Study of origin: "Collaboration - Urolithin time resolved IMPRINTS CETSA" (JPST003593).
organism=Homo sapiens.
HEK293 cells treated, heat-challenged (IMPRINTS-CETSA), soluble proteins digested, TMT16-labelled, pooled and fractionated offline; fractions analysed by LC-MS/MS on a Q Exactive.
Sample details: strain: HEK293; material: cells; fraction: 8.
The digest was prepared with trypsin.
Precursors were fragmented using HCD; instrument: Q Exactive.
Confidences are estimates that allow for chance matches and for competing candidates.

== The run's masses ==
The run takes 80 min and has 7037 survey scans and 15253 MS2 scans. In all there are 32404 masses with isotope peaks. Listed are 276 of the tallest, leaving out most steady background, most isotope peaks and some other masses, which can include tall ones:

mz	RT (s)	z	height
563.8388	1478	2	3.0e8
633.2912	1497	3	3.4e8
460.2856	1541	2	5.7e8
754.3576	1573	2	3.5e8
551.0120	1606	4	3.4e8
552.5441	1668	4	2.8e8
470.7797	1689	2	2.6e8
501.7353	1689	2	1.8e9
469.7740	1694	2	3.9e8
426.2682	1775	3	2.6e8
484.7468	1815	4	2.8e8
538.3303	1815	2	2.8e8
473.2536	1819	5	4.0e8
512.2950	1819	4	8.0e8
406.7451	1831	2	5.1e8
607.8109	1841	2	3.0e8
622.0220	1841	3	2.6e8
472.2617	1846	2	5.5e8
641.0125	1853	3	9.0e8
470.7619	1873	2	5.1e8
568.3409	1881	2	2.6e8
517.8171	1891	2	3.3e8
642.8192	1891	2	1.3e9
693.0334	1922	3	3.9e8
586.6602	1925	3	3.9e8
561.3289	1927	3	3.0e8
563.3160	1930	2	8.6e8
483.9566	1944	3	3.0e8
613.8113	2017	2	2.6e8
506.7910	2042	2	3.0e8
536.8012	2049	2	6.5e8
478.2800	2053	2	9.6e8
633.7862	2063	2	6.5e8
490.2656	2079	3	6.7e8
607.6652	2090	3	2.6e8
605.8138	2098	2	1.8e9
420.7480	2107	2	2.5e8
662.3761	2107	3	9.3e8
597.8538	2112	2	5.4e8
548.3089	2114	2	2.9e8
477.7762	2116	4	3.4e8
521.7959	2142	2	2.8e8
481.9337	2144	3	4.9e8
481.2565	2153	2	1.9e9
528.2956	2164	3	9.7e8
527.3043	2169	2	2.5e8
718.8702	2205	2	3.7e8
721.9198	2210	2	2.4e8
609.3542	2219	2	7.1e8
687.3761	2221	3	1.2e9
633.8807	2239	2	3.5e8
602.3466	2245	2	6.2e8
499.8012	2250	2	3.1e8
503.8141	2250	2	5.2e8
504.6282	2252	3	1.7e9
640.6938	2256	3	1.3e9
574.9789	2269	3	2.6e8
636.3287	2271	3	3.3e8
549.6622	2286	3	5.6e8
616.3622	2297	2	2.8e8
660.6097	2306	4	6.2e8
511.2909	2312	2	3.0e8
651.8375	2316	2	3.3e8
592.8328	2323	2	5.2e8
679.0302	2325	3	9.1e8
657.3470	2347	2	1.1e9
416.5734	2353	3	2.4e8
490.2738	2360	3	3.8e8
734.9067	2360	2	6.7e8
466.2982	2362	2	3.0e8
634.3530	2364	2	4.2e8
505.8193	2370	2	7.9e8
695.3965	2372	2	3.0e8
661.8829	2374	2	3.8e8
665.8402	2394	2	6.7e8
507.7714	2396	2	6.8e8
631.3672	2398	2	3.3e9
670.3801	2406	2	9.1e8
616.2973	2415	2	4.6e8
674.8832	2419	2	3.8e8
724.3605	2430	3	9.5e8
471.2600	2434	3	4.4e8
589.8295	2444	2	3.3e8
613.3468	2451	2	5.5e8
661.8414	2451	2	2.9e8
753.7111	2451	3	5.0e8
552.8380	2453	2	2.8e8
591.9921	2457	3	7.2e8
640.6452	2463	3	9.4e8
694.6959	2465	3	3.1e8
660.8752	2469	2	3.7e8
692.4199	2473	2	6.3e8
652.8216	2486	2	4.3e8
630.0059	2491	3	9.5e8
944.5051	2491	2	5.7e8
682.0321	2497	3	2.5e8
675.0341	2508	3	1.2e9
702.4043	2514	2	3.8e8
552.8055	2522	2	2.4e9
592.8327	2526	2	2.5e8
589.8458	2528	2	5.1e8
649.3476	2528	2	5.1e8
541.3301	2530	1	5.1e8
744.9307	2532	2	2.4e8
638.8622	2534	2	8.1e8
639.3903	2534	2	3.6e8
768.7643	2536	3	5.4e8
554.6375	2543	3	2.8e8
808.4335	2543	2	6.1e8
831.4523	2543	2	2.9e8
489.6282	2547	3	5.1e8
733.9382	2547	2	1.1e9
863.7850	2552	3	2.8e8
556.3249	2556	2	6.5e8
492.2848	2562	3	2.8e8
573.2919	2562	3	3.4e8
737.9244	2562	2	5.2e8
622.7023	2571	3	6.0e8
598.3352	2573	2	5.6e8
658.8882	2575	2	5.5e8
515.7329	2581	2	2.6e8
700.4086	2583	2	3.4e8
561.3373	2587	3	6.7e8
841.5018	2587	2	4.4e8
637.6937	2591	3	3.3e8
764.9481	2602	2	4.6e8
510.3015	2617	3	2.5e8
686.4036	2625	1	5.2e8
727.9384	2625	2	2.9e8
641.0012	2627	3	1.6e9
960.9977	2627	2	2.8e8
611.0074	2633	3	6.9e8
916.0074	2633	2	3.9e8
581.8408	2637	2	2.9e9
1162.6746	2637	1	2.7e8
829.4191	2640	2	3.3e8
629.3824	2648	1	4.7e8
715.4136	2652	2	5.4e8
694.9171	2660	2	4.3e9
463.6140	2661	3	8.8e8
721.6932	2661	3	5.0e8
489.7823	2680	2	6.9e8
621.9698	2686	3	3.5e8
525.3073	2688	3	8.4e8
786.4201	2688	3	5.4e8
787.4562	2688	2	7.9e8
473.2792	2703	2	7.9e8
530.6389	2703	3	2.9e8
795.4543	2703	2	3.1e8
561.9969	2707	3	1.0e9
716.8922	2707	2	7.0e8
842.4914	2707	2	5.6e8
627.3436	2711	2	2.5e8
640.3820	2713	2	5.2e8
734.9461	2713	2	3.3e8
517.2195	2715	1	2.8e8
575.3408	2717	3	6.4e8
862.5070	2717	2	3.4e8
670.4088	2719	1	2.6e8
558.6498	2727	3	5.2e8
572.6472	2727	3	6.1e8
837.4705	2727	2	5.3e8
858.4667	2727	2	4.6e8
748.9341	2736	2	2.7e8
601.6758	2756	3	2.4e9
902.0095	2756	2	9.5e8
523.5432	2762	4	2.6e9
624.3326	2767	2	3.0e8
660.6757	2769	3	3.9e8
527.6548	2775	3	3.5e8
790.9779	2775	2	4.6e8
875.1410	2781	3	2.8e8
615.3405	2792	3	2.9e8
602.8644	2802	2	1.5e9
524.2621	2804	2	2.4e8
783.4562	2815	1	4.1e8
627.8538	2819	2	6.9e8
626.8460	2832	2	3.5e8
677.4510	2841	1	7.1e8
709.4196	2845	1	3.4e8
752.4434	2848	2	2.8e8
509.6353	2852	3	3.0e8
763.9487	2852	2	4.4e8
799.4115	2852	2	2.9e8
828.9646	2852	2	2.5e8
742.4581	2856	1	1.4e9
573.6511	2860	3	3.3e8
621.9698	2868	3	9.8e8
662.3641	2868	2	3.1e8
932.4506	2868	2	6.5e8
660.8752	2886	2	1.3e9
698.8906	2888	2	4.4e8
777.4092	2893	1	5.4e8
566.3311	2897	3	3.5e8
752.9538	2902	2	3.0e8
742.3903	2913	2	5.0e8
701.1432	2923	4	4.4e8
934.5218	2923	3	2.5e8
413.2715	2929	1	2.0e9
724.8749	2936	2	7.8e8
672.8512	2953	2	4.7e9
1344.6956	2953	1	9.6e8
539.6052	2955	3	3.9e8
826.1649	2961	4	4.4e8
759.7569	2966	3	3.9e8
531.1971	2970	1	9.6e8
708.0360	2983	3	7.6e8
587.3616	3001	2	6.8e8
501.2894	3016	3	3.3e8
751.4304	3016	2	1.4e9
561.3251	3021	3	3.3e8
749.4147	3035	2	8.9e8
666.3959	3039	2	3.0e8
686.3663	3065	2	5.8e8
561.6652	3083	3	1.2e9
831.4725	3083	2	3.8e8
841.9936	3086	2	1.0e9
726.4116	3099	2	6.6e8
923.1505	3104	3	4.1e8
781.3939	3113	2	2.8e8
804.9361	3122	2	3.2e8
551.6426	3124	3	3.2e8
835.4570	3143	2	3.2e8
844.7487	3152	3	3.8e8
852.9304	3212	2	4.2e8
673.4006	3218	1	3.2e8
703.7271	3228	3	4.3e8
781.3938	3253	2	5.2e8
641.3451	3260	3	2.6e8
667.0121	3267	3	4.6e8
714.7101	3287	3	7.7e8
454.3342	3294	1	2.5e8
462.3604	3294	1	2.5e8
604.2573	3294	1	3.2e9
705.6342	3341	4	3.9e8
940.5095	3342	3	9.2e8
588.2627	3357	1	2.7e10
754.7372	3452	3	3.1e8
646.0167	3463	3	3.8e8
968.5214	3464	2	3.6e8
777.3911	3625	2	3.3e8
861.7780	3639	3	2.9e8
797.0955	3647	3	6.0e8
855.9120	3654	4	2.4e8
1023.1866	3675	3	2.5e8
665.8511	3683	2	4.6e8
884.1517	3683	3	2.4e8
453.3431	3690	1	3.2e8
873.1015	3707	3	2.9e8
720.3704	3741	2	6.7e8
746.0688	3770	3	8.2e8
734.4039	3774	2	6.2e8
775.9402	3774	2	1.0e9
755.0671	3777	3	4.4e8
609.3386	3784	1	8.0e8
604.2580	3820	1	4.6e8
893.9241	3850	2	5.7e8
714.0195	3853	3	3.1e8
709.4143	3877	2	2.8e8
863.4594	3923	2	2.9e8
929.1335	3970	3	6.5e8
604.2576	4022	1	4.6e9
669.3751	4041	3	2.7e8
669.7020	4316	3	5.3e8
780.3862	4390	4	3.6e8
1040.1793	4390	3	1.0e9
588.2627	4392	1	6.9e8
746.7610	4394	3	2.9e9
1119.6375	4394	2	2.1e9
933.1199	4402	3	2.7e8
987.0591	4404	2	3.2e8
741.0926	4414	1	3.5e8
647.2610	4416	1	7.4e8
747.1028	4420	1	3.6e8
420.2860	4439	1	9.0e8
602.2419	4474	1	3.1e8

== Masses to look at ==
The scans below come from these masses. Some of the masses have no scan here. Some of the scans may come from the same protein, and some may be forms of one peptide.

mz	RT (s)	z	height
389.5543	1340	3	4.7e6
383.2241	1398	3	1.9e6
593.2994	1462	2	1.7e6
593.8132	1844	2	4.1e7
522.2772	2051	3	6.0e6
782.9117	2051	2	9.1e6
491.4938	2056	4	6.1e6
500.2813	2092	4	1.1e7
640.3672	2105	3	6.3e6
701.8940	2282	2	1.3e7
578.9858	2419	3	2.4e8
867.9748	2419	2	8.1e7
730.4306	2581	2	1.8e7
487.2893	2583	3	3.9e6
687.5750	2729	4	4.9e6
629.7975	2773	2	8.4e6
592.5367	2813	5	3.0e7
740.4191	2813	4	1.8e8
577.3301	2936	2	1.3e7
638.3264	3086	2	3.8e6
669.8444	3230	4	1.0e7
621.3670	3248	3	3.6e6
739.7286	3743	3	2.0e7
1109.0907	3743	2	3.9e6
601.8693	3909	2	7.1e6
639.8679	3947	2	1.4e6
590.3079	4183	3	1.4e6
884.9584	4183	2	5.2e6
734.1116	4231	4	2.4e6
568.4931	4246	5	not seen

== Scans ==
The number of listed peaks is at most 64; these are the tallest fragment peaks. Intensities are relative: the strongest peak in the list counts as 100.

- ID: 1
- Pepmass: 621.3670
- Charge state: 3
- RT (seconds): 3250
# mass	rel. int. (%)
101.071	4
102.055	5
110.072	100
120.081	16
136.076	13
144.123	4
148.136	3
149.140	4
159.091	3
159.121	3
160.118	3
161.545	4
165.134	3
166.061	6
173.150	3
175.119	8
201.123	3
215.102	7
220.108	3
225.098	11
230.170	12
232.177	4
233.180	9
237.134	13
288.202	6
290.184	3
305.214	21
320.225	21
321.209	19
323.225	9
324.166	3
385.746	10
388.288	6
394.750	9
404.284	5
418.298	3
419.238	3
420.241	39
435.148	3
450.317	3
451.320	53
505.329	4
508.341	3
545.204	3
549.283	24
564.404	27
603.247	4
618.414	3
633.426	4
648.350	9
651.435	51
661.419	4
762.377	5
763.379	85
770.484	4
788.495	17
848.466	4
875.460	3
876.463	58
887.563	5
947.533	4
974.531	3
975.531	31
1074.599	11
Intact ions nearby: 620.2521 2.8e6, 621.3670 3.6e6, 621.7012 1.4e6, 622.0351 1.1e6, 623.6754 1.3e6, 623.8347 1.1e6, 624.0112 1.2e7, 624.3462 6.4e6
Ion assignments: 451.32 -> y1 +K[TMTpro] | 564.40 -> y2 +L | 651.44 -> y3 +S | 788.50 -> y4 +H | 394.75 -> y4^2 | 887.56 -> y5 +V | 420.24 -> b1 +[TMTpro]-N[Deamidated] | 549.28 -> b2 +E | 648.35 -> b3 +V | 763.38 -> b4 +D | 876.46 -> b5 +L | 975.53 -> b6 +V | 1074.60 -> b7 +V | 633.43 -> y3-H2O | 770.48 -> y4-H2O | 385.75 -> y4-H2O^2 | 848.47 -> a5 | 947.53 -> a6 | 201.12 -> internal SL | 215.10 -> internal VD | 225.10 -> internal HS | 237.13 -> internal VH | 324.17 -> internal VHS | 102.06 -> E immonium | 110.07 -> H immonium | 305.21 -> cleaved tag
Call: [TMTpro]-N[Deamidated]EVDLVVHSLK[TMTpro] (firm, 99%)
From: Porphobilinogen deaminase (HMBS, P08397)

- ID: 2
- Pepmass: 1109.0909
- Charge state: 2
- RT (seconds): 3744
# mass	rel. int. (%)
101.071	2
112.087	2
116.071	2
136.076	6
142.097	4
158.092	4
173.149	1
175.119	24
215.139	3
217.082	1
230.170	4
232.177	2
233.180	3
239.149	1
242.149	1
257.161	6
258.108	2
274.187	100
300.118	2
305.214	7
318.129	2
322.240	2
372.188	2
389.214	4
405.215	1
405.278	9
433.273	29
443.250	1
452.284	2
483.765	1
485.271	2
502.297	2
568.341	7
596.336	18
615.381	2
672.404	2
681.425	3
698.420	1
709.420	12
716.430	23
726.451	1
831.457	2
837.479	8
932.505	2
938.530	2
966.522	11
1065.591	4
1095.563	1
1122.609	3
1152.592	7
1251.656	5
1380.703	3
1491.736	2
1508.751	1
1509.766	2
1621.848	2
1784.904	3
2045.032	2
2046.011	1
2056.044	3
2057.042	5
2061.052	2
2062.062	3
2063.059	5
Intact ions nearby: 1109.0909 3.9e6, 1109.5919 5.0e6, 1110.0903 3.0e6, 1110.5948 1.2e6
Ion assignments: 175.12 -> y1 +R | 274.19 -> y2 +V | 389.21 -> y3 +D | 502.30 -> y4 +L | 615.38 -> y5 +I | 716.43 -> y6 +T | 831.46 -> y7 +D | 932.51 -> y8 +T | 1095.56 -> y9 +Y | 1152.59 -> y10 +G | 1251.66 -> y11 +V | 1380.70 -> y12 +E | 1508.75 -> y13 +Q | 1621.85 -> y14 +L | 1784.90 -> y15 +Y | 433.27 -> b1 +[TMTpro]-Q | 596.34 -> b2 +Y | 709.42 -> b3 +L | 837.48 -> b4 +Q | 966.52 -> b5 +E | 1065.59 -> b6 +V | 1122.61 -> b7 +G | 158.09 -> y1-NH3 | 257.16 -> y2-NH3 | 372.19 -> y3-NH3 | 485.27 -> y4-NH3 | 698.42 -> y6-H2O | 1491.74 -> y13-NH3 | 405.28 -> a1 | 568.34 -> a2 | 681.43 -> a3 | 938.53 -> a5 | 215.14 -> internal TI | 217.08 -> internal TD | 242.15 -> internal LQ | 258.11 -> internal QE | 300.12 -> internal TDT-H2O | 318.13 -> internal TDT | 405.22 -> internal YLQ | 443.25 -> internal DTIL | 101.07 -> Q immonium | 112.09 -> R-NH3 immonium | 136.08 -> Y immonium | 305.21 -> cleaved tag | 1509.77 -> y13 M+1
Call: [TMTpro]-QYLQEVGYTDTILDVR (firm, 99%)
From: Striatin-3 (STRN3, Q13033)

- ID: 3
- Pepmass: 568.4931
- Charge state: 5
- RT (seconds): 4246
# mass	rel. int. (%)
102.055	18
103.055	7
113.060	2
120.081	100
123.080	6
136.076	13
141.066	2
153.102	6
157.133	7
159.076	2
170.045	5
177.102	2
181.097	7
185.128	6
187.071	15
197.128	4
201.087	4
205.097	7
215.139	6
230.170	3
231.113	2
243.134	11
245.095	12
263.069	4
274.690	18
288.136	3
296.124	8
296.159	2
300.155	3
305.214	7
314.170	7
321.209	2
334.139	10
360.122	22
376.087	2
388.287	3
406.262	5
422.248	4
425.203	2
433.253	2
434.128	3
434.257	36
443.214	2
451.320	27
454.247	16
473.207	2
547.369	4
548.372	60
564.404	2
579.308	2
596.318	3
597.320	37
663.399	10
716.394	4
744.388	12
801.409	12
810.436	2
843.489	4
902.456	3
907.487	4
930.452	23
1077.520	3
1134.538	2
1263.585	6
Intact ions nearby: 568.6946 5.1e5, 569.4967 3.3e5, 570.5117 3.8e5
Ion assignments: 451.32 -> y1 +K[TMTpro] | 548.37 -> y2 +P | 274.69 -> y2^2 | 663.40 -> y3 +D | 810.44 -> y4 +M[Oxidation] | 907.49 -> y5 +P | 454.25 -> y5^2 | 434.26 -> b1 +[TMTpro]-E | 597.32 -> b2 +Y | 744.39 -> b3 +F | 801.41 -> b4 +G | 930.45 -> b5 +E | 1077.52 -> b6 +F | 1134.54 -> b7 +G | 1263.59 -> b8 +E | 843.49 -> y5-CH4SO | 422.25 -> y5-CH4SO^2 | 579.31 -> b2-H2O | 406.26 -> a1 | 716.39 -> a3 | 902.46 -> a5 | 157.13 -> internal AI-CO | 159.08 -> internal GE-CO | 177.10 -> internal FG-CO | 185.13 -> internal AI | 187.07 -> internal GE | 201.09 -> internal EA | 205.10 -> internal FG | 215.14 -> internal EI-CO | 243.13 -> internal EI | 245.10 -> internal PM[Oxidation] | 263.07 -> internal M[Oxidation]D | 296.16 -> internal IEA-H2O | 300.16 -> internal GEI | 314.17 -> internal IEA | 334.14 -> internal FGE | 360.12 -> internal PM[Oxidation]D | 443.21 -> internal EIEA | 473.21 -> internal LPM[Oxidation]D | 102.06 -> E immonium | 120.08 -> F immonium | 136.08 -> Y immonium | 305.21 -> cleaved tag
Call: [TMTpro]-EYFGEFGEIEAIELPM[Oxidation]DPK[TMTpro] (firm, 99%)
From: Heterogeneous nuclear ribonucleoprotein A/B (HNRNPAB, Q99729)

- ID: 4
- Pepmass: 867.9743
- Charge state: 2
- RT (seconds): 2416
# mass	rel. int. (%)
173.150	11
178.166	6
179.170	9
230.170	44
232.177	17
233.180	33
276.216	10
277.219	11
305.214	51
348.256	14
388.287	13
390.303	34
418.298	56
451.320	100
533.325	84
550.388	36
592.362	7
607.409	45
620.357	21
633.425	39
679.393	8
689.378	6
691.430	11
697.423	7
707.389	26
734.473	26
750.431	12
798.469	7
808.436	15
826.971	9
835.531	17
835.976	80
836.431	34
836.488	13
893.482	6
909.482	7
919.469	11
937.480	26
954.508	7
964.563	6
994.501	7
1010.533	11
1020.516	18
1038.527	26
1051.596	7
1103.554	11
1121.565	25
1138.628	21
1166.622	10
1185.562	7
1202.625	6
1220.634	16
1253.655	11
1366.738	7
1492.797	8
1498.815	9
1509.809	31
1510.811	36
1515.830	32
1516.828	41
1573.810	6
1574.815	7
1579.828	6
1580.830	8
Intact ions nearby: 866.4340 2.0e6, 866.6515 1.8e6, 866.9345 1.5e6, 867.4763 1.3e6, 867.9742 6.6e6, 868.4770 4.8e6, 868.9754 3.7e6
Ion assignments: 451.32 -> y1 +K[TMTpro] | 550.39 -> y2 +V | 697.42 -> y3 +M[Oxidation] | 798.47 -> y4 +T | 1202.63 -> y8 | 418.30 -> b1 +[TMTpro]-L | 533.33 -> b2 +D | 620.36 -> b3 +S | 707.39 -> b4 +S | 836.43 -> b5 +E | 937.48 -> b6 +T | 1038.53 -> b7 +T | 1185.56 -> b8 +M[Oxidation] | 633.43 -> y3-CH4SO | 734.47 -> y4-CH4SO | 964.56 -> y6-CH4SO | 1051.60 -> y7-CH4SO | 1138.63 -> y8-CH4SO | 1253.66 -> y9-CH4SO | 689.38 -> b4-H2O | 919.47 -> b6-H2O | 1020.52 -> b7-H2O | 1121.57 -> b8-CH4SO | 1220.63 -> b9-CH4SO | 390.30 -> a1 | 592.36 -> a3 | 679.39 -> a4 | 808.44 -> a5 | 909.48 -> a6 | 1010.53 -> a7 | 835.98 -> parent-CH4SO^2 | 305.21 -> cleaved tag
Call: [TMTpro]-LDSSETTM[Oxidation]VK[TMTpro] (firm, 99%)
From: SUMO-activating enzyme subunit 1 (SAE1, Q9UBE0)

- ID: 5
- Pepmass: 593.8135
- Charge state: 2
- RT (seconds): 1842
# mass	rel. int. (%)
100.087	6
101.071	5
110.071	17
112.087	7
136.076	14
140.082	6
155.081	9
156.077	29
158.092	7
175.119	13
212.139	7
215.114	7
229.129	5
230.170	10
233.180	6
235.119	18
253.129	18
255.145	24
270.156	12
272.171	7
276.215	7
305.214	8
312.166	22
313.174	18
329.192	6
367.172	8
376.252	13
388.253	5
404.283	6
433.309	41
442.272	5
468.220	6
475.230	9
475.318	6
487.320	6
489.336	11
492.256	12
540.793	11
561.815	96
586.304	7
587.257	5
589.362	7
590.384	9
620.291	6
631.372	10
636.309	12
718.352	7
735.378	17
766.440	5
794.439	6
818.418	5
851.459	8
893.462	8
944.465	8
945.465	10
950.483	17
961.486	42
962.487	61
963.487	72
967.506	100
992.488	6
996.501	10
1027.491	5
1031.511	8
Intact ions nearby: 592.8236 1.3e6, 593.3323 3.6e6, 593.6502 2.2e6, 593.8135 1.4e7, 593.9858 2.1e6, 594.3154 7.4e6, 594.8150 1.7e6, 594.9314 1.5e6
Ion assignments: 175.12 -> y1 +R | 272.17 -> y2 +P | 329.19 -> y3 +G | 492.26 -> y4 +Y | 636.31 -> y6 +GS | 735.38 -> y7 +V | 158.09 -> y1-NH3 | 255.15 -> y2-NH3 | 312.17 -> y3-NH3 | 475.23 -> y4-NH3 | 718.35 -> y7-NH3 | 487.32 -> b2-CH4SO | 631.37 -> b4-CH4SO | 794.44 -> b5-CH4SO | 851.46 -> b6-CH4SO | 561.82 -> parent-CH4SO^2 | 112.09 -> R-NH3 immonium | 136.08 -> Y immonium | 305.21 -> cleaved tag
Call: [TMTpro]-M[Oxidation]VGSYGPR (firm, 99%)
From: Rho GDP-dissociation inhibitor 1 (ARHGDIA, P52565) (or a close relative)

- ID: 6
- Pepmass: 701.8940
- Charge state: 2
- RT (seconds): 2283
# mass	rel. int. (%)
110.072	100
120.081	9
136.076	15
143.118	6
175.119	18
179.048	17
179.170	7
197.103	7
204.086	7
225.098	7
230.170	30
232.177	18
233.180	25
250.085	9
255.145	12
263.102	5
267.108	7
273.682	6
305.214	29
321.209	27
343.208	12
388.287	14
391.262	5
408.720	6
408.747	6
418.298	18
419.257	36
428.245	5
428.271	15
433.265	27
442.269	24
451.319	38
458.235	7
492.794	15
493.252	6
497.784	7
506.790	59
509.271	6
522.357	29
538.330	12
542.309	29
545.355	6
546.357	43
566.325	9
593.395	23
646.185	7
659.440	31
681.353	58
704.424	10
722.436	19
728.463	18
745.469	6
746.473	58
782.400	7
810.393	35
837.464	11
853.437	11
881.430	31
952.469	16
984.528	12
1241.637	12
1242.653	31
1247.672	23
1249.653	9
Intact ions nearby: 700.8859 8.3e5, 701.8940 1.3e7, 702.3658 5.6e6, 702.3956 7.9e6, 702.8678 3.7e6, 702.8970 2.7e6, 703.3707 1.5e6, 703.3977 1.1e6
Ion assignments: 451.32 -> y1 +K[TMTpro] | 522.36 -> y2 +A | 593.40 -> y3 +A | 722.44 -> y4 +E | 837.46 -> y5 +D | 984.53 -> y6 +F | 419.26 -> b1 +[TMTpro]-N | 566.33 -> b2 +F | 681.35 -> b3 +D | 810.39 -> b4 +E | 881.43 -> b5 +A | 952.47 -> b6 +A | 704.42 -> y4-H2O | 391.26 -> a1 | 538.33 -> a2 | 782.40 -> a4 | 853.44 -> a5 | 120.08 -> F immonium | 305.21 -> cleaved tag
Call: [TMTpro]-NFDEAAK[TMTpro] (firm, 99%)
From: Cytochrome c oxidase assembly factor 7 (COA7, Q96BR5)

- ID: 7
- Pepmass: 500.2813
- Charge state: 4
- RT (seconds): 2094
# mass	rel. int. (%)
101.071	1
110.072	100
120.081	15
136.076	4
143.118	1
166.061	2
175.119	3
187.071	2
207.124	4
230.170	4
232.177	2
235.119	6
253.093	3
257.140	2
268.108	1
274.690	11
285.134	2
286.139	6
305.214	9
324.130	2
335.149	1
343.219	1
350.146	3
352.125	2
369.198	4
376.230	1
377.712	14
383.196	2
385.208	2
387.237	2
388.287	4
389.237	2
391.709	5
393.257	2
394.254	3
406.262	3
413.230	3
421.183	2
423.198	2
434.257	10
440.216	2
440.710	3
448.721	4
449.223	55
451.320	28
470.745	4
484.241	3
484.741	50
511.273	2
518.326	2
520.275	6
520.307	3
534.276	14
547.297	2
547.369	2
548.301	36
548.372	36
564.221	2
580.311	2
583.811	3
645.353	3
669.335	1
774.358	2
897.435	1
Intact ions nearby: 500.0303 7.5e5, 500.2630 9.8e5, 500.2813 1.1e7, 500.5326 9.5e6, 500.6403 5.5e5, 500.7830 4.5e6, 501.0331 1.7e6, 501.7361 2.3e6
Ion assignments: 451.32 -> y1 +K[TMTpro] | 548.37 -> y2 +P | 274.69 -> y2^2 | 343.22 -> y3^2 +H | 434.26 -> b1 +[TMTpro]-E | 548.30 -> b2 +N | 645.35 -> b3 +P | 391.71 -> b4^2 +H | 897.44 -> b5 +D | 449.22 -> b5^2 | 484.74 -> b6^2 +A | 534.28 -> b7^2 +V | 583.81 -> b8^2 +V | 383.20 -> b4-NH3^2 | 440.22 -> b5-H2O^2 | 440.71 -> b5-NH3^2 | 406.26 -> a1 | 520.31 -> a2 | 187.07 -> internal DA | 207.12 -> internal PH-CO | 235.12 -> internal PH | 253.09 -> internal HD | 257.14 -> internal FH-CO | 285.13 -> internal FH | 286.14 -> internal DAV | 324.13 -> internal HDA | 350.15 -> internal PHD | 385.21 -> internal DAVV | 421.18 -> internal PHDA | 423.20 -> internal HDAV | 110.07 -> H immonium | 120.08 -> F immonium | 305.21 -> cleaved tag
Call: [TMTpro]-ENPHDAVVFHPK[TMTpro] (firm, 99%)
From: Porphobilinogen deaminase (HMBS, P08397)

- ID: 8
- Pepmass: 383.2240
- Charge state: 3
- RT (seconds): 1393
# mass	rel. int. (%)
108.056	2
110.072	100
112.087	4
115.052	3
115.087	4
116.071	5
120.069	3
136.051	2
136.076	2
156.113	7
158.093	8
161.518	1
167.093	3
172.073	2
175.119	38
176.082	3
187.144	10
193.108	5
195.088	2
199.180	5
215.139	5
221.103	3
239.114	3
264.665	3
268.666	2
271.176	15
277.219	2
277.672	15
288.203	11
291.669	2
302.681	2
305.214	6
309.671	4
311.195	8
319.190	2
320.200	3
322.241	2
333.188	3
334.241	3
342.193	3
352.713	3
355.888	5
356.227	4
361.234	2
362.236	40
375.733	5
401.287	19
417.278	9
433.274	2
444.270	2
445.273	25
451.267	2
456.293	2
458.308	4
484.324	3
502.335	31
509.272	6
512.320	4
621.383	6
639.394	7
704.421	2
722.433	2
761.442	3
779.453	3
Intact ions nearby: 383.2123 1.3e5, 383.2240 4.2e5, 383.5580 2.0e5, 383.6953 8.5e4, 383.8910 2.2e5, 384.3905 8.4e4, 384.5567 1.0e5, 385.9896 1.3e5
Ion assignments: 175.12 -> y1 +R | 288.20 -> y2 +I | 401.29 -> y3 +I | 502.34 -> y4 +T | 639.39 -> y5 +H | 320.20 -> y5^2 | 362.24 -> b1 +[TMTpro]-G | 509.27 -> b2 +M[Oxidation] | 158.09 -> y1-NH3 | 271.18 -> y2-NH3 | 484.32 -> y4-H2O | 621.38 -> y5-H2O | 311.20 -> y5-H2O^2 | 722.43 -> y6-CH4SO | 445.27 -> b2-CH4SO | 334.24 -> a1 | 187.14 -> internal TI-CO | 215.14 -> internal TI | 221.10 -> internal HT-H2O | 239.11 -> internal HT | 110.07 -> H immonium | 112.09 -> R-NH3 immonium | 305.21 -> cleaved tag
Call: [TMTpro]-GM[Oxidation]HTIIR (firm, 99%)
From: Uridine-cytidine kinase-like 1 (UCKL1, Q9NWZ5)

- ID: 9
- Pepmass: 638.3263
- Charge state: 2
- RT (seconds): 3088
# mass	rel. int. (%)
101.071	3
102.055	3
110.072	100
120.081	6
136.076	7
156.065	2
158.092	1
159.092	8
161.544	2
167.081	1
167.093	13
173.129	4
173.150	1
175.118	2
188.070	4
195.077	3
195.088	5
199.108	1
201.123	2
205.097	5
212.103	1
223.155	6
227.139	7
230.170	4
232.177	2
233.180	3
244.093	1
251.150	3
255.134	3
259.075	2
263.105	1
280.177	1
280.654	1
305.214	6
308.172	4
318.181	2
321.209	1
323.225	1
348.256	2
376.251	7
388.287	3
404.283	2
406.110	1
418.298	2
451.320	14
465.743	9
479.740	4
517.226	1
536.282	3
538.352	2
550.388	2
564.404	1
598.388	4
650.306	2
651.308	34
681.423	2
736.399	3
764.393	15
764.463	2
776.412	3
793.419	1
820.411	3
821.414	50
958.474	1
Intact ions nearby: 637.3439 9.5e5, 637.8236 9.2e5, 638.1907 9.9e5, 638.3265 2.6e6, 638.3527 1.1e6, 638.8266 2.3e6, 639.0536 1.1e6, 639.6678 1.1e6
Ion assignments: 205.10 -> y1 +W | 318.18 -> y2 +I | 376.25 -> b1 +[TMTpro]-A | 536.28 -> b2 +C[Carbamidomethyl] | 651.31 -> b3 +D | 764.39 -> b4 +L | 821.41 -> b5 +G | 958.47 -> b6 +H | 479.74 -> b6^2 | 348.26 -> a1 | 736.40 -> a4 | 793.42 -> a5 | 167.09 -> internal GH-CO | 195.09 -> internal GH | 223.16 -> internal HI-CO | 251.15 -> internal HI | 308.17 -> internal LGH | 110.07 -> H immonium | 159.09 -> W immonium | 305.21 -> cleaved tag
Call: [TMTpro]-AC[Carbamidomethyl]DLGHIW (firm, 99%)
From: Cytochrome c oxidase assembly factor 7 (COA7, Q96BR5)

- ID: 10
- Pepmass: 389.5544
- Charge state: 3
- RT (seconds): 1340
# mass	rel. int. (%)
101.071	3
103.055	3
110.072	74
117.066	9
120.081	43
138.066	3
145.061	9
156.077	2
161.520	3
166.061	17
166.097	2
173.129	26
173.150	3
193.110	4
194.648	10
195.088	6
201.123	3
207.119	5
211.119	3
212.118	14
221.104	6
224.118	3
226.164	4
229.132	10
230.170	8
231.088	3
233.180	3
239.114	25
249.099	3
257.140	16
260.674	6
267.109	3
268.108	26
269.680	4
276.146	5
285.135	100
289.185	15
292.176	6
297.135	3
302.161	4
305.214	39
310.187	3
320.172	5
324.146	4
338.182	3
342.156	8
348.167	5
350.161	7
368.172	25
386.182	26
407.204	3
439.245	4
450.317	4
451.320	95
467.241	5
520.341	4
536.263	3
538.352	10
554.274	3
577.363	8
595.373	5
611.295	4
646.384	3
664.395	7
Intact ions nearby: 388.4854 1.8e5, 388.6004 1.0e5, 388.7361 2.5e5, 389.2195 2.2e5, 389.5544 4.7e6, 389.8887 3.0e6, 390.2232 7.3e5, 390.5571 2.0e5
Ion assignments: 451.32 -> y1 +K[TMTpro] | 226.16 -> y1^2 | 538.35 -> y2 +S | 269.68 -> y2^2 | 595.37 -> y3 +G | 285.14 -> b2 +FH | 386.18 -> b3 +T | 520.34 -> y2-H2O | 260.67 -> y2-H2O^2 | 577.36 -> y3-H2O | 289.19 -> y3-H2O^2 | 664.40 -> y4-H2O | 368.17 -> b3-H2O | 467.24 -> b4-H2O | 554.27 -> b5-H2O | 611.30 -> b6-H2O | 257.14 -> a2 | 117.07 -> internal SG-CO | 145.06 -> internal SG | 173.13 -> internal TV-CO | 201.12 -> internal TV | 211.12 -> internal HT-CO | 221.10 -> internal HT-H2O | 239.11 -> internal HT | 320.17 -> internal HTV-H2O | 338.18 -> internal HTV | 110.07 -> H immonium | 120.08 -> F immonium | 305.21 -> cleaved tag
Call: FHTVSGSK[TMTpro] (good, 95%)
From: Heterogeneous nuclear ribonucleoprotein A/B (HNRNPAB, Q99729)

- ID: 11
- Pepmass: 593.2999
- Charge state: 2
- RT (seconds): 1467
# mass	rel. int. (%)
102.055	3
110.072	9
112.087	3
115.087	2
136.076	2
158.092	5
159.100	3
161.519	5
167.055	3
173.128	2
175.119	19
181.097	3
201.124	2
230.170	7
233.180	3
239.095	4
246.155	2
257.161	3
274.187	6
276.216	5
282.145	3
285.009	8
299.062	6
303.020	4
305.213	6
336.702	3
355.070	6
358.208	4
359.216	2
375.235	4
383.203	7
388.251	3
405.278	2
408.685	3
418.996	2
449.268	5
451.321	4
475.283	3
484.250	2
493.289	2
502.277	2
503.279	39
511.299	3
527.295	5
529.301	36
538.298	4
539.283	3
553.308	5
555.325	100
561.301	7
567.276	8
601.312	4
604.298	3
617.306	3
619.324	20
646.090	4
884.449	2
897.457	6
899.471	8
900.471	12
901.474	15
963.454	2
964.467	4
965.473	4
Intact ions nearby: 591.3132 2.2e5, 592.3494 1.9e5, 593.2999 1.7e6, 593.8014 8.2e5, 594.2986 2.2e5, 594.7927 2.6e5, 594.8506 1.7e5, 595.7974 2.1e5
Ion assignments: 175.12 -> y1 +R | 274.19 -> y2 +V | 375.24 -> y3 +T | 619.32 -> y5 +PM[Oxidation] | 567.28 -> b2 +[TMTpro]-M[Oxidation]D | 158.09 -> y1-NH3 | 257.16 -> y2-NH3 | 358.21 -> y3-NH3 | 555.33 -> y5-CH4SO | 601.31 -> y5-H2O | 503.28 -> b2-CH4SO | 539.28 -> a2 | 561.30 -> parent-CH4SO^2 | 112.09 -> R-NH3 immonium | 305.21 -> cleaved tag
Call: [TMTpro]-M[Oxidation]DPM[Oxidation]TVR (firm, 98%)
From: G protein-regulated inducer of neurite outgrowth 1 (GPRIN1, Q7Z2K8)

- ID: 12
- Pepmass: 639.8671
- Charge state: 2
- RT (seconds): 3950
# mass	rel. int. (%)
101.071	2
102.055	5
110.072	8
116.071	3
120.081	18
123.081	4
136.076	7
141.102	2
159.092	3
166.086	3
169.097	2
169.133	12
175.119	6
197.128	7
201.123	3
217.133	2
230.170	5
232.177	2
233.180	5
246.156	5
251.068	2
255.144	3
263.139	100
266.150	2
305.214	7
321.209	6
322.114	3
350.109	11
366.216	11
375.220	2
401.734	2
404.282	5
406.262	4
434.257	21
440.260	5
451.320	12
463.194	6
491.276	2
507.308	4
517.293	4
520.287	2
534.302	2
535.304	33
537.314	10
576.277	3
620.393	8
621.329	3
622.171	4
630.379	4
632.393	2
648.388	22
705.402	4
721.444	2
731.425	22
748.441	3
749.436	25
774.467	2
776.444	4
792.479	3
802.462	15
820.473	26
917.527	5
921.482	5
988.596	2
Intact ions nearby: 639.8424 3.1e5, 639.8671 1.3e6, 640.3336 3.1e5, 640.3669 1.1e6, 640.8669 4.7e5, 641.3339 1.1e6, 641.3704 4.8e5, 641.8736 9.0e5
Ion assignments: 166.09 -> y1 +F | 263.14 -> y2 +P | 434.26 -> b1 +[TMTpro]-E | 535.30 -> b2 +T | 648.39 -> b3 +I | 749.44 -> b4 +T | 820.47 -> b5 +A | 917.53 -> b6 +P | 517.29 -> b2-H2O | 630.38 -> b3-H2O | 731.43 -> b4-H2O | 802.46 -> b5-H2O | 406.26 -> a1 | 507.31 -> a2 | 620.39 -> a3 | 721.44 -> a4 | 792.48 -> a5 | 141.10 -> internal AP-CO | 169.10 -> internal AP | 169.13 -> internal PV-CO | 197.13 -> internal PV | 102.06 -> E immonium | 120.08 -> F immonium | 305.21 -> cleaved tag
Call: [TMTpro]-ETITAPVPF (firm, 99%)
From: Elongation factor G, mitochondrial (GFM1, Q96RP9)

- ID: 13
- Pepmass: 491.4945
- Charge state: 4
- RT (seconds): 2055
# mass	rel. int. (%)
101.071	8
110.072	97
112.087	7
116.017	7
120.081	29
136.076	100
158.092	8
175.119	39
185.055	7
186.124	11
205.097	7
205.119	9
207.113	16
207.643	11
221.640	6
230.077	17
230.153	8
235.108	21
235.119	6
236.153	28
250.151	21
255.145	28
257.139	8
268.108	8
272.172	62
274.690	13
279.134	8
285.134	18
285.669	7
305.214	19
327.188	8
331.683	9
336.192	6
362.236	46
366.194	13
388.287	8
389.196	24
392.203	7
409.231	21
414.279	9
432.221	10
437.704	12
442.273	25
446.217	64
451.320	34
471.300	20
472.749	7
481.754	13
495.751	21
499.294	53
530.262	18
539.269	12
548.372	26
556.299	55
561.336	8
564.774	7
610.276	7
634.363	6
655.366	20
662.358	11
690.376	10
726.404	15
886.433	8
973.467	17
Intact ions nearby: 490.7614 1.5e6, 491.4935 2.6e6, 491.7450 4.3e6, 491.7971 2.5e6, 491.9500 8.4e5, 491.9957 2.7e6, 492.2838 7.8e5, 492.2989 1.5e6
Ion assignments: 175.12 -> y1 +R | 272.17 -> y2 +P | 409.23 -> y3 +H | 205.12 -> y3^2 | 556.30 -> y4 +F | 655.37 -> y5 +V | 726.40 -> y6 +A | 886.43 -> y7 +C[Carbamidomethyl] | 973.47 -> y8 +S | 362.24 -> b1 +[TMTpro]-G | 499.29 -> b2 +H | 250.15 -> b2^2 | 662.36 -> b3 +Y | 331.68 -> b3^2 | 389.20 -> b4^2 +N[Deamidated] | 446.22 -> b5^2 +N | 495.75 -> b6^2 +V | 539.27 -> b7^2 +S | 158.09 -> y1-NH3 | 255.15 -> y2-NH3 | 392.20 -> y3-NH3 | 437.70 -> b5-NH3^2 | 530.26 -> b7-H2O^2 | 610.28 -> b8-H2O^2 | 471.30 -> a2 | 634.36 -> a3 | 230.08 -> internal N[Deamidated]N | 235.12 -> internal HP | 257.14 -> internal FH-CO | 285.13 -> internal FH | 110.07 -> H immonium | 112.09 -> R-NH3 immonium | 120.08 -> F immonium | 136.08 -> Y immonium | 305.21 -> cleaved tag
Call: [TMTpro]-GHYN[Deamidated]NVSC[Carbamidomethyl]AVFHPR (good, 85%); or [TMTpro]-GHYNN[Deamidated]VSC[Carbamidomethyl]AVFHPR (speculative, 15%)
The fragments leave the site open.
From: Coatomer subunit alpha (COPA, P53621)

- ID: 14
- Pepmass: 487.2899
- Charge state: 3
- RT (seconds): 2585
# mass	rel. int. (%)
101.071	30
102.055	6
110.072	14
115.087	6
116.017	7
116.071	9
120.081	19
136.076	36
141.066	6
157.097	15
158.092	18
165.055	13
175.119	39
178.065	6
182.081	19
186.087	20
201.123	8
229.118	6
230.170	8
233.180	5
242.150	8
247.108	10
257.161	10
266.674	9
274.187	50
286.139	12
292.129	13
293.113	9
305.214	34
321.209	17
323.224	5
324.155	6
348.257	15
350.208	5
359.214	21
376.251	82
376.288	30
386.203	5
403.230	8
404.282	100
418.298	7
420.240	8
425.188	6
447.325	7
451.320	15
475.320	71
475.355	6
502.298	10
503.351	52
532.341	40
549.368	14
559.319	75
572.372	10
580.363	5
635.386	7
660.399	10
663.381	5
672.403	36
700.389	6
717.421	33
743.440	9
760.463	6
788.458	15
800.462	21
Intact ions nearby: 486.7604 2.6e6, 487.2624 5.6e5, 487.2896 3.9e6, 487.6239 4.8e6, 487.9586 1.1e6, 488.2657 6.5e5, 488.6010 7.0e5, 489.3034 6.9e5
Ion assignments: 175.12 -> y1 +R | 274.19 -> y2 +V | 403.23 -> y3 +E | 502.30 -> y4 +V | 559.32 -> y5 +G | 672.40 -> y6 +L | 743.44 -> y7 +A | 800.46 -> y8 +G | 376.25 -> b1 +[TMTpro]-A | 475.32 -> b2 +V | 532.34 -> b3 +G | 660.40 -> b4 +Q | 717.42 -> b5 +G | 788.46 -> b6 +A | 158.09 -> y1-NH3 | 257.16 -> y2-NH3 | 386.20 -> y3-NH3 | 700.39 -> b5-NH3 | 348.26 -> a1 | 447.33 -> a2 | 760.46 -> a6 | 157.10 -> internal VG | 186.09 -> internal GQ | 201.12 -> internal VE-CO | 229.12 -> internal VE | 242.15 -> internal GAL | 286.14 -> internal GVE | 101.07 -> Q immonium | 102.06 -> E immonium | 305.21 -> cleaved tag
Call: [TMTpro]-AVGQGALGVEVR (firm, 99%)
From: Porphobilinogen deaminase (HMBS, P08397)

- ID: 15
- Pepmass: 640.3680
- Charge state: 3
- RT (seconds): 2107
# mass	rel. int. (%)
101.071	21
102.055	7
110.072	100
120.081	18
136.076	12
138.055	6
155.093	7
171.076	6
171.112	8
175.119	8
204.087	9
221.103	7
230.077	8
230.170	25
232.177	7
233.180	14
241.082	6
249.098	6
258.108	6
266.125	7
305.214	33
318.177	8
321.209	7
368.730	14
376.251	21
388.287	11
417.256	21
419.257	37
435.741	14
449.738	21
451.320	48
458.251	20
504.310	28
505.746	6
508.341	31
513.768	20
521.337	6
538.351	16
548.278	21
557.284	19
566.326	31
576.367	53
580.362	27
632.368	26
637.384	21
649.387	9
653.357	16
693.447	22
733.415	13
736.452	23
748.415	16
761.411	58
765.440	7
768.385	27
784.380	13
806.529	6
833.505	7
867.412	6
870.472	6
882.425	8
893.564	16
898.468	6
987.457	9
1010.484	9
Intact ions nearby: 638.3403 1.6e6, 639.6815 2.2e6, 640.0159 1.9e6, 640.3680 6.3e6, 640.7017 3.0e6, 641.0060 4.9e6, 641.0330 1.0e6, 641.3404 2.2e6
Ion assignments: 451.32 -> y1 +K[TMTpro] | 580.36 -> y2 +E | 693.45 -> y3 +L | 806.53 -> y4 +L | 893.56 -> y5 +S | 376.25 -> b1 +[TMTpro]-A | 504.31 -> b2 +Q | 632.37 -> b3 +Q | 761.41 -> b4 +E | 898.47 -> b5 +H | 449.74 -> b5^2 | 513.77 -> b6^2 +Q | 557.28 -> b7^2 +S | 548.28 -> b7-H2O^2 | 733.42 -> a4 | 870.47 -> a5 | 101.07 -> Q immonium | 102.06 -> E immonium | 110.07 -> H immonium | 305.21 -> cleaved tag
Call: [TMTpro]-AQQEHQSLLEK[TMTpro] (firm, 99%)
From: Kinesin-like protein KIF3A (KIF3A, Q9Y496)

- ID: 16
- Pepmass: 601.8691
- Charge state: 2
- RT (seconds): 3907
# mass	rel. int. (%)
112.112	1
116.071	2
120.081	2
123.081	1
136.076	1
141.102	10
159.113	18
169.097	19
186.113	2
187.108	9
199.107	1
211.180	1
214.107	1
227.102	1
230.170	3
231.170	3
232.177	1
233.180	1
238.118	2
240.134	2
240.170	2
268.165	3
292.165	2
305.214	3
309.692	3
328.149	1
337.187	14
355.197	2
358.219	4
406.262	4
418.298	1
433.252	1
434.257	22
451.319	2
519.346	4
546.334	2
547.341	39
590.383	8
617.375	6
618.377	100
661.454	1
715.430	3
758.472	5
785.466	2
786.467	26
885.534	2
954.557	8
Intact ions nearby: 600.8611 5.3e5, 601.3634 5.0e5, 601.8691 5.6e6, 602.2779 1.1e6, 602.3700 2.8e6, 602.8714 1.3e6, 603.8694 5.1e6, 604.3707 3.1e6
Ion assignments: 231.17 -> y2 +VL | 434.26 -> b1 +[TMTpro]-E | 547.34 -> b2 +L | 618.38 -> b3 +A | 715.43 -> b4 +P | 786.47 -> b5 +A | 885.53 -> b6 +V | 954.56 -> b7-H2O | 406.26 -> a1 | 519.35 -> a2 | 590.38 -> a3 | 758.47 -> a5 | 141.10 -> internal AP-CO | 159.11 -> internal VS-CO | 169.10 -> internal AP | 187.11 -> internal VS | 240.13 -> internal APA | 268.17 -> internal PAV | 355.20 -> internal PAVS | 305.21 -> cleaved tag
Call: [TMTpro]-ELAPAVSVL (firm, 99%)
From: Coatomer subunit gamma-1 (COPG1, Q9Y678) (or a close relative)

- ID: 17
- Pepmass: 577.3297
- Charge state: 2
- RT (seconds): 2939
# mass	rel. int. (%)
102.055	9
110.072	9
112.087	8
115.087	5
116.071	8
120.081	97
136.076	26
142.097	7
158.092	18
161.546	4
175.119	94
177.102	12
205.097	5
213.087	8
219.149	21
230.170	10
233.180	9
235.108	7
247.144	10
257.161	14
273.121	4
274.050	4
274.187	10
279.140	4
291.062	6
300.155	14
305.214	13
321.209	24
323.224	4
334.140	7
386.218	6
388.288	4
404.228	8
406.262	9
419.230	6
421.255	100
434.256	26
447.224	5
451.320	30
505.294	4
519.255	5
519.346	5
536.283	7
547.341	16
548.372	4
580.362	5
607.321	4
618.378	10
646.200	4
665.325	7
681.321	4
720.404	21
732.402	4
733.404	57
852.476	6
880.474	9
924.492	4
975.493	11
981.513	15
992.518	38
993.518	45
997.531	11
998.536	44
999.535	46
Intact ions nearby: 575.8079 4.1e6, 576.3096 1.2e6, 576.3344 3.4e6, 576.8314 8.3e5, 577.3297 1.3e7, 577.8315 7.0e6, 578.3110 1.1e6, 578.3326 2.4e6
Ion assignments: 175.12 -> y1 +R | 274.19 -> y2 +V | 421.26 -> y3 +F | 536.28 -> y4 +D | 607.32 -> y5 +A | 720.40 -> y6 +L | 434.26 -> b1 +[TMTpro]-E | 547.34 -> b2 +L | 618.38 -> b3 +A | 733.40 -> b4 +D | 880.47 -> b5 +F | 158.09 -> y1-NH3 | 257.16 -> y2-NH3 | 404.23 -> y3-NH3 | 519.26 -> y4-NH3 | 406.26 -> a1 | 519.35 -> a2 | 852.48 -> a5 | 219.15 -> internal FV-CO | 247.14 -> internal FV | 300.16 -> internal LAD | 334.14 -> internal ADF | 447.22 -> internal LADF | 102.06 -> E immonium | 112.09 -> R-NH3 immonium | 120.08 -> F immonium | 305.21 -> cleaved tag
Call: [TMTpro]-ELADFVR (firm, 99%)
From: F-BAR domain only protein 2 (FCHO2, Q0JRZ9)

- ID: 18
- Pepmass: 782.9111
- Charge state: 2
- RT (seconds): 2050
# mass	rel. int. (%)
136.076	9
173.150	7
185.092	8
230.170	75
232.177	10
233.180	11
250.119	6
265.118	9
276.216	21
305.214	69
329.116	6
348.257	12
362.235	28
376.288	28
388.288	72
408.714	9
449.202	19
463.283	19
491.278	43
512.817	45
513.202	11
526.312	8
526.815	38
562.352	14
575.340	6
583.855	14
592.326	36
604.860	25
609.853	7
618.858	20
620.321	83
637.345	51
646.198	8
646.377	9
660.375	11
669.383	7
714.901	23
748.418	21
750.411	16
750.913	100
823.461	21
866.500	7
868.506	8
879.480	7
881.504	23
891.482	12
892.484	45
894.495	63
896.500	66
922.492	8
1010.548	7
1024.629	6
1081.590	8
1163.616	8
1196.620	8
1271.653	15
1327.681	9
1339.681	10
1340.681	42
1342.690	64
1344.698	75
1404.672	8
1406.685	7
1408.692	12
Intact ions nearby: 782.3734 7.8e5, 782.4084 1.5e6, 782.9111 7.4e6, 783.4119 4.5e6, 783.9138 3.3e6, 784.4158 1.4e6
Ion assignments: 329.12 -> y2 +M[Oxidation]Y | 513.20 -> y4 +PS | 362.24 -> b1 +[TMTpro]-G | 491.28 -> b2 +E | 620.32 -> b3 +E | 526.82 -> b4^2 +K[TMTpro] | 575.34 -> b5^2 +P | 618.86 -> b6^2 +S | 265.12 -> y2-CH4SO | 449.20 -> y4-CH4SO | 881.50 -> y5-CH4SO | 1010.55 -> y6-CH4SO | 609.85 -> b6-H2O^2 | 463.28 -> a2 | 592.33 -> a3 | 750.91 -> parent-CH4SO^2 | 136.08 -> Y immonium | 305.21 -> cleaved tag
Call: [TMTpro]-GEEK[TMTpro]PSM[Oxidation]Y (firm, 98%)
From: Proteasome activator complex subunit 2 (PSME2, Q9UL46)

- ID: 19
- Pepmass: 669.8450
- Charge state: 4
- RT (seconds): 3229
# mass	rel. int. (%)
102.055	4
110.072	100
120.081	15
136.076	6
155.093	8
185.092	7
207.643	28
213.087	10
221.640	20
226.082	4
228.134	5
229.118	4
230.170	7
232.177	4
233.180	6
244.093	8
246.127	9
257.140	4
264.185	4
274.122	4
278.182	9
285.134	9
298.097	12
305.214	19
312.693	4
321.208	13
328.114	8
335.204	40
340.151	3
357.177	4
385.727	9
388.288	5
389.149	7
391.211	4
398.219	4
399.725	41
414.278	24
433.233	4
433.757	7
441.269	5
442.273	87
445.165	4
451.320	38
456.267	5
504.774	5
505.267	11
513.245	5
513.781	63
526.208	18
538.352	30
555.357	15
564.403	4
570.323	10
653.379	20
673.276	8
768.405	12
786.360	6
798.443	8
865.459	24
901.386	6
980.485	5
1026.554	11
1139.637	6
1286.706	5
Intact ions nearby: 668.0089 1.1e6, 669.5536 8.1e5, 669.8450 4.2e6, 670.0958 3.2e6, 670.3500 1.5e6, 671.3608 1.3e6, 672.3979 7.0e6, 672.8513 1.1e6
Ion assignments: 451.32 -> y1 +K[TMTpro] | 538.35 -> y2 +S | 653.38 -> y3 +D | 768.41 -> y4 +N[Deamidated] | 865.46 -> y5 +P | 433.23 -> y5^2 | 980.49 -> y6 +D | 513.25 -> y10^3 | 442.27 -> b1 +[TMTpro]-H | 221.64 -> b1^2 | 555.36 -> b2 +L | 278.18 -> b2^2 | 335.20 -> b3^2 +N | 798.44 -> b4 +E | 399.73 -> b4^2 | 456.27 -> b5^2 +I | 1026.55 -> b6 +D | 513.78 -> b6^2 | 1139.64 -> b7 +L | 570.32 -> b7^2 | 1286.71 -> b8 +F | 391.21 -> b4-NH3^2 | 504.77 -> b6-H2O^2 | 505.27 -> b6-NH3^2 | 414.28 -> a1 | 185.09 -> internal DP-CO | 213.09 -> internal DP | 226.08 -> internal NE-H2O | 228.13 -> internal LN | 229.12 -> internal ID | 244.09 -> internal NE | 246.13 -> internal C[Carbamidomethyl]I-CO | 257.14 -> internal FH-CO | 274.12 -> internal C[Carbamidomethyl]I | 285.13 -> internal FH | 298.10 -> internal HC[Carbamidomethyl] | 328.11 -> internal DPN[Deamidated] | 357.18 -> internal LNE | 389.15 -> internal C[Carbamidomethyl]ID | 398.22 -> internal LFH | 445.17 -> internal FHC[Carbamidomethyl] | 526.21 -> internal HC[Carbamidomethyl]ID | 102.06 -> E immonium | 110.07 -> H immonium | 120.08 -> F immonium | 305.21 -> cleaved tag
Call: [TMTpro]-HLNEIDLFHC[Carbamidomethyl]IDPN[Deamidated]DSK[TMTpro] (firm, 99%)
From: Prostaglandin E synthase 3 (PTGES3, Q15185)

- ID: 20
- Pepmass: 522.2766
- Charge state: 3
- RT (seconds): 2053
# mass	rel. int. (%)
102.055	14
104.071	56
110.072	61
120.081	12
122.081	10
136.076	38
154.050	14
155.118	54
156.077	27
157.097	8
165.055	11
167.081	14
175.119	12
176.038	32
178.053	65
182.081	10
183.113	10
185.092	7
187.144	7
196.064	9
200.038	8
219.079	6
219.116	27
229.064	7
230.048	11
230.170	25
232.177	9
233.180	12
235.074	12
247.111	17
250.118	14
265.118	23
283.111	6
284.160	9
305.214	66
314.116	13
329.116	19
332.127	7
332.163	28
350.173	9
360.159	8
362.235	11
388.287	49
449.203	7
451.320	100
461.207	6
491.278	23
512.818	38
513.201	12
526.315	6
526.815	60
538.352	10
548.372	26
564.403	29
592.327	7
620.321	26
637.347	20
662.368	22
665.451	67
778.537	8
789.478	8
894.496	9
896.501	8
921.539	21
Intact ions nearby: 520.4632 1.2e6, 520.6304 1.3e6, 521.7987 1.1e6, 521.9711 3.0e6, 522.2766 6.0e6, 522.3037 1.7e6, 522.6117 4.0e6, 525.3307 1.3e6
Same neutral mass as scan 18, in a different charge state and at about the same time. The peaks in common include scan 18's b1, b2, b3, b4^2, y2 and y4.
Ion assignments: 182.08 -> y1 +Y | 329.12 -> y2 +M[Oxidation] | 513.20 -> y4 +PS | 362.24 -> b1 +[TMTpro]-G | 491.28 -> b2 +E | 620.32 -> b3 +E | 526.82 -> b4^2 +K[TMTpro] | 265.12 -> y2-CH4SO | 449.20 -> y4-CH4SO | 592.33 -> a3 | 102.06 -> E immonium | 136.08 -> Y immonium | 305.21 -> cleaved tag
Call: [TMTpro]-GEEK[TMTpro]PSM[Oxidation]Y (good, 90%)
From: Proteasome activator complex subunit 2 (PSME2, Q9UL46)

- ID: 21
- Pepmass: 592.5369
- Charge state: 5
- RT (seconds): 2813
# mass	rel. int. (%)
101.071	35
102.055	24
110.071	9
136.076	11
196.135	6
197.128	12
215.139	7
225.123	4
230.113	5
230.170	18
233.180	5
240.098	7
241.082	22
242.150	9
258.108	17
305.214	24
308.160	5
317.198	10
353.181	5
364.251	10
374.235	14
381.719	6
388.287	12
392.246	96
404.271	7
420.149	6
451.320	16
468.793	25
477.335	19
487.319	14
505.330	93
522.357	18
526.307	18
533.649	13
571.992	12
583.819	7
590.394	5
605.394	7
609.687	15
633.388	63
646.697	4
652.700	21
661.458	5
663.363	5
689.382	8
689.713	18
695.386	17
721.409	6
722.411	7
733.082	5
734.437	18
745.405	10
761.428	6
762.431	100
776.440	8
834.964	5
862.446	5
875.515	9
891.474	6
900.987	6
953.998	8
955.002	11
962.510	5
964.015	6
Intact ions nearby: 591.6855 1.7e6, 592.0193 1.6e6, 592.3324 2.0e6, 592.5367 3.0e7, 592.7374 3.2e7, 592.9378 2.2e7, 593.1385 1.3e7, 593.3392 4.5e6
Ion assignments: 451.32 -> y1 +K[TMTpro] | 404.27 -> y4^2 +SLR | 468.79 -> y5^2 +E | 526.31 -> y6^2 +D | 583.82 -> y7^2 +D | 533.65 -> y8^3 +K[TMTpro] | 571.99 -> y9^3 +D | 609.69 -> y10^3 +L | 652.70 -> y11^3 +E | 695.39 -> y12^3 +Q | 733.08 -> y13^3 +I | 392.25 -> b1 +[TMTpro]-S | 505.33 -> b2 +I | 633.39 -> b3 +Q | 762.43 -> b4 +E | 875.52 -> b5 +I | 590.39 -> y2-NH3 | 487.32 -> b2-H2O | 745.41 -> b4-NH3 | 364.25 -> a1 | 477.34 -> a2 | 605.39 -> a3 | 734.44 -> a4 | 230.11 -> internal QE-CO | 240.10 -> internal QE-H2O | 242.15 -> internal IQ | 258.11 -> internal QE | 663.36 -> internal DK[TMTpro]D | 101.07 -> Q immonium | 102.06 -> E immonium | 305.21 -> cleaved tag
Call: [TMTpro]-SIQEIQELDK[TMTpro]DDESLRK[TMTpro] (firm, 99%)
From: Rho GDP-dissociation inhibitor 1 (ARHGDIA, P52565)

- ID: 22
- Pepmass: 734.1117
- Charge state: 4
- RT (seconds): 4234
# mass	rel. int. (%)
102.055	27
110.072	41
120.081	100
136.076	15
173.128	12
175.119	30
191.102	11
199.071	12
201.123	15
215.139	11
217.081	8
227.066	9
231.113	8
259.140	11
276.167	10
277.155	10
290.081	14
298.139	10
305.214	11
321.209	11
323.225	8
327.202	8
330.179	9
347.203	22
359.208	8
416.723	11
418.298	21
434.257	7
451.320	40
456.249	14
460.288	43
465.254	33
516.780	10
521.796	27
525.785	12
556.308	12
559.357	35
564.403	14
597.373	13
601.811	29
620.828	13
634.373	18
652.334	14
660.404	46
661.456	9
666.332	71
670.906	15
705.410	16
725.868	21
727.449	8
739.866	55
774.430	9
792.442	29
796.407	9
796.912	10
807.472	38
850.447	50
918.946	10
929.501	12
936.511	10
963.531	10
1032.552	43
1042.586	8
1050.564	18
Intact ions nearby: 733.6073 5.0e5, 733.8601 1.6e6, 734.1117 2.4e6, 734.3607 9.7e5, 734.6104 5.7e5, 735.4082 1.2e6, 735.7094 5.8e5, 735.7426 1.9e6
Ion assignments: 175.12 -> y1 +R | 276.17 -> y2 +T | 347.20 -> y3 +A | 460.29 -> y4 +L | 559.36 -> y5 +V | 660.40 -> y6 +T | 807.47 -> y7 +F | 936.51 -> y8 +E | 434.26 -> b1 +[TMTpro]-E | 705.41 -> b4 +TGL | 792.44 -> b5 +S | 929.50 -> b6 +H | 465.25 -> b6^2 | 1042.59 -> b7 +L | 521.80 -> b7^2 | 601.81 -> b8^2 +C[Carbamidomethyl] | 666.33 -> b9^2 +E | 739.87 -> b10^2 +F | 796.41 -> b11^2 +I | 259.14 -> y2-NH3 | 330.18 -> y3-NH3 | 774.43 -> b5-H2O | 456.25 -> b6-H2O^2 | 173.13 -> internal LS-CO | 201.12 -> internal LS | 290.08 -> internal C[Carbamidomethyl]E | 102.06 -> E immonium | 110.07 -> H immonium | 120.08 -> F immonium | 305.21 -> cleaved tag | 796.91 -> b11^2 M+1
Call: [TMTpro]-ETGLSHLC[Carbamidomethyl]EFIEDC[Carbamidomethyl]EFTVLATR via the M+2 peak (firm, 99%)
From: Coatomer subunit gamma-1 (COPG1, Q9Y678)

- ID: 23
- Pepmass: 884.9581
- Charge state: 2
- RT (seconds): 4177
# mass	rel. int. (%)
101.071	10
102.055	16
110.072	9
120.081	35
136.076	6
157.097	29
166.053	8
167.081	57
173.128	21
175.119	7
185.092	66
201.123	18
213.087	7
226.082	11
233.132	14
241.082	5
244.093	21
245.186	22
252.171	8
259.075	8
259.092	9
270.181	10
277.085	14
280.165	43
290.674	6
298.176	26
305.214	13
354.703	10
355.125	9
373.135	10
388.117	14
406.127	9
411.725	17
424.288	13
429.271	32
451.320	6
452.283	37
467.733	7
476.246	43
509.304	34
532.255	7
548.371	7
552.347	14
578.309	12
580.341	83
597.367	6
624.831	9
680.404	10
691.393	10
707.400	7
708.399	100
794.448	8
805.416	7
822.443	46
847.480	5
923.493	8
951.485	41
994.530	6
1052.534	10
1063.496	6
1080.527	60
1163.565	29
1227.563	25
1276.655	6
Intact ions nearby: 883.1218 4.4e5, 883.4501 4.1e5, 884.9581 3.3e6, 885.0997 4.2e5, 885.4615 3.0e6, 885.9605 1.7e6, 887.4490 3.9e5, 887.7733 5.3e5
Ion assignments: 245.19 -> y2 +IL | 429.27 -> y4 +PS | 452.28 -> b1 +[TMTpro]-F | 509.30 -> b2 +G | 580.34 -> b3 +A | 708.40 -> b4 +Q | 822.44 -> b5 +N | 951.49 -> b6 +E | 1080.53 -> b7 +E | 1227.56 -> b8 +M[Oxidation] | 805.42 -> b5-NH3 | 1063.50 -> b7-NH3 | 1163.57 -> b8-CH4SO | 1276.66 -> b9-CH4SO | 424.29 -> a1 | 552.35 -> a3 | 680.40 -> a4 | 794.45 -> a5 | 923.49 -> a6 | 1052.53 -> a7 | 157.10 -> internal PS-CO | 167.08 -> internal PS-H2O | 173.13 -> internal SI-CO | 185.09 -> internal PS | 201.12 -> internal SI | 226.08 -> internal NE-H2O | 241.08 -> internal EE-H2O | 244.09 -> internal NE | 259.08 -> internal EM[Oxidation]-H2O | 259.09 -> internal EE | 277.09 -> internal EM[Oxidation] | 280.17 -> internal LPS-H2O | 298.18 -> internal LPS | 355.13 -> internal NEE-H2O | 373.14 -> internal NEE | 388.12 -> internal EEM[Oxidation]-H2O | 406.13 -> internal EEM[Oxidation] | 101.07 -> Q immonium | 102.06 -> E immonium | 120.08 -> F immonium | 305.21 -> cleaved tag
Call: [TMTpro]-FGAQNEEM[Oxidation]LPSIL (firm, 99%)
From: Coatomer subunit gamma-1 (COPG1, Q9Y678)

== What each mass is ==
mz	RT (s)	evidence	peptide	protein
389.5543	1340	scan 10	FHTVSGSK[TMTpro]	HNRNPAB
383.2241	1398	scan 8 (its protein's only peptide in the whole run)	[TMTpro]-GM[Oxidation]HTIIR	UCKL1 (rests on one peptide)
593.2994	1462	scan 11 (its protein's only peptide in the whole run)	[TMTpro]-M[Oxidation]DPM[Oxidation]TVR	GPRIN1 (rests on one peptide)
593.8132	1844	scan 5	[TMTpro]-M[Oxidation]VGSYGPR	ARHGDIA (or a close relative)
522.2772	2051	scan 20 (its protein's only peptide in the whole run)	[TMTpro]-GEEK[TMTpro]PSM[Oxidation]Y	PSME2 (rests on one peptide)
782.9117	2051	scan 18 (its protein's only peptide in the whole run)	[TMTpro]-GEEK[TMTpro]PSM[Oxidation]Y	PSME2 (rests on one peptide)
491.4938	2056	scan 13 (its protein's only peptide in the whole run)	[TMTpro]-GHYN[Deamidated]NVSC[Carbamidomethyl]AVFHPR (site uncertain)	COPA (rests on one peptide)
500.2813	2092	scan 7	[TMTpro]-ENPHDAVVFHPK[TMTpro]	HMBS
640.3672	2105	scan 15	[TMTpro]-AQQEHQSLLEK[TMTpro]	KIF3A
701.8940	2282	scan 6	[TMTpro]-NFDEAAK[TMTpro]	COA7
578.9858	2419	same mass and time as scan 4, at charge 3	[TMTpro]-LDSSETTM[Oxidation]VK[TMTpro]	SAE1
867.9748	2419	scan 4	[TMTpro]-LDSSETTM[Oxidation]VK[TMTpro]	SAE1
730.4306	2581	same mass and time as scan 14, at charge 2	[TMTpro]-AVGQGALGVEVR	HMBS
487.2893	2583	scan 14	[TMTpro]-AVGQGALGVEVR	HMBS
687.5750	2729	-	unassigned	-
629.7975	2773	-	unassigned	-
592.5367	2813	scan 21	[TMTpro]-SIQEIQELDK[TMTpro]DDESLRK[TMTpro]	ARHGDIA
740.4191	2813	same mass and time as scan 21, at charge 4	[TMTpro]-SIQEIQELDK[TMTpro]DDESLRK[TMTpro]	ARHGDIA
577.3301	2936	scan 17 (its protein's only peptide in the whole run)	[TMTpro]-ELADFVR	FCHO2 (rests on one peptide)
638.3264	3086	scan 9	[TMTpro]-AC[Carbamidomethyl]DLGHIW	COA7
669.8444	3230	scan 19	[TMTpro]-HLNEIDLFHC[Carbamidomethyl]IDPN[Deamidated]DSK[TMTpro]	PTGES3
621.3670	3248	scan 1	[TMTpro]-N[Deamidated]EVDLVVHSLK[TMTpro]	HMBS
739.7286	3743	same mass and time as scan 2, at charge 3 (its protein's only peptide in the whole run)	[TMTpro]-QYLQEVGYTDTILDVR	STRN3 (rests on one peptide)
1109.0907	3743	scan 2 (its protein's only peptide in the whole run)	[TMTpro]-QYLQEVGYTDTILDVR	STRN3 (rests on one peptide)
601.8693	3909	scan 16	[TMTpro]-ELAPAVSVL	COPG1 (or a close relative)
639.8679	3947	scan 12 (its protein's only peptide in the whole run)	[TMTpro]-ETITAPVPF	GFM1 (rests on one peptide)
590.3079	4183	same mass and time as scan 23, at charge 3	[TMTpro]-FGAQNEEM[Oxidation]LPSIL	COPG1
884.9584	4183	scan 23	[TMTpro]-FGAQNEEM[Oxidation]LPSIL	COPG1
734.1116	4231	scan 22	[TMTpro]-ETGLSHLC[Carbamidomethyl]EFIEDC[Carbamidomethyl]EFTVLATR via the M+2 peak	COPG1
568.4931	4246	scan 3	[TMTpro]-EYFGEFGEIEAIELPM[Oxidation]DPK[TMTpro]	HNRNPAB

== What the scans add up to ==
- Scans 1, 7 and 14: 3 peptides of Porphobilinogen deaminase (HMBS, P08397). These scans cover residues 88-98, 117-128 and 214-225 of its 361 residues.
- Scans 3 and 10: 2 peptides of Heterogeneous nuclear ribonucleoprotein A/B (HNRNPAB, Q99729). These scans cover residues 172-190 and 216-223 of its 332 residues.
- Scans 5 and 21: 2 peptides of Rho GDP-dissociation inhibitor 1 (ARHGDIA, P52565). These scans cover residues 34-50 and 145-152 of its 204 residues. 1 of the peptides could also come from a close relative.
- Scans 6 and 9: 2 peptides of Cytochrome c oxidase assembly factor 7 (COA7, Q96BR5). These scans cover residues 50-56 and 178-185 of its 231 residues.
- Scans 16, 22 and 23: 3 peptides of Coatomer subunit gamma-1 (COPG1, Q9Y678). These scans cover residues 284-292, 433-454 and 498-510 of its 874 residues. 1 of the peptides could also come from a close relative.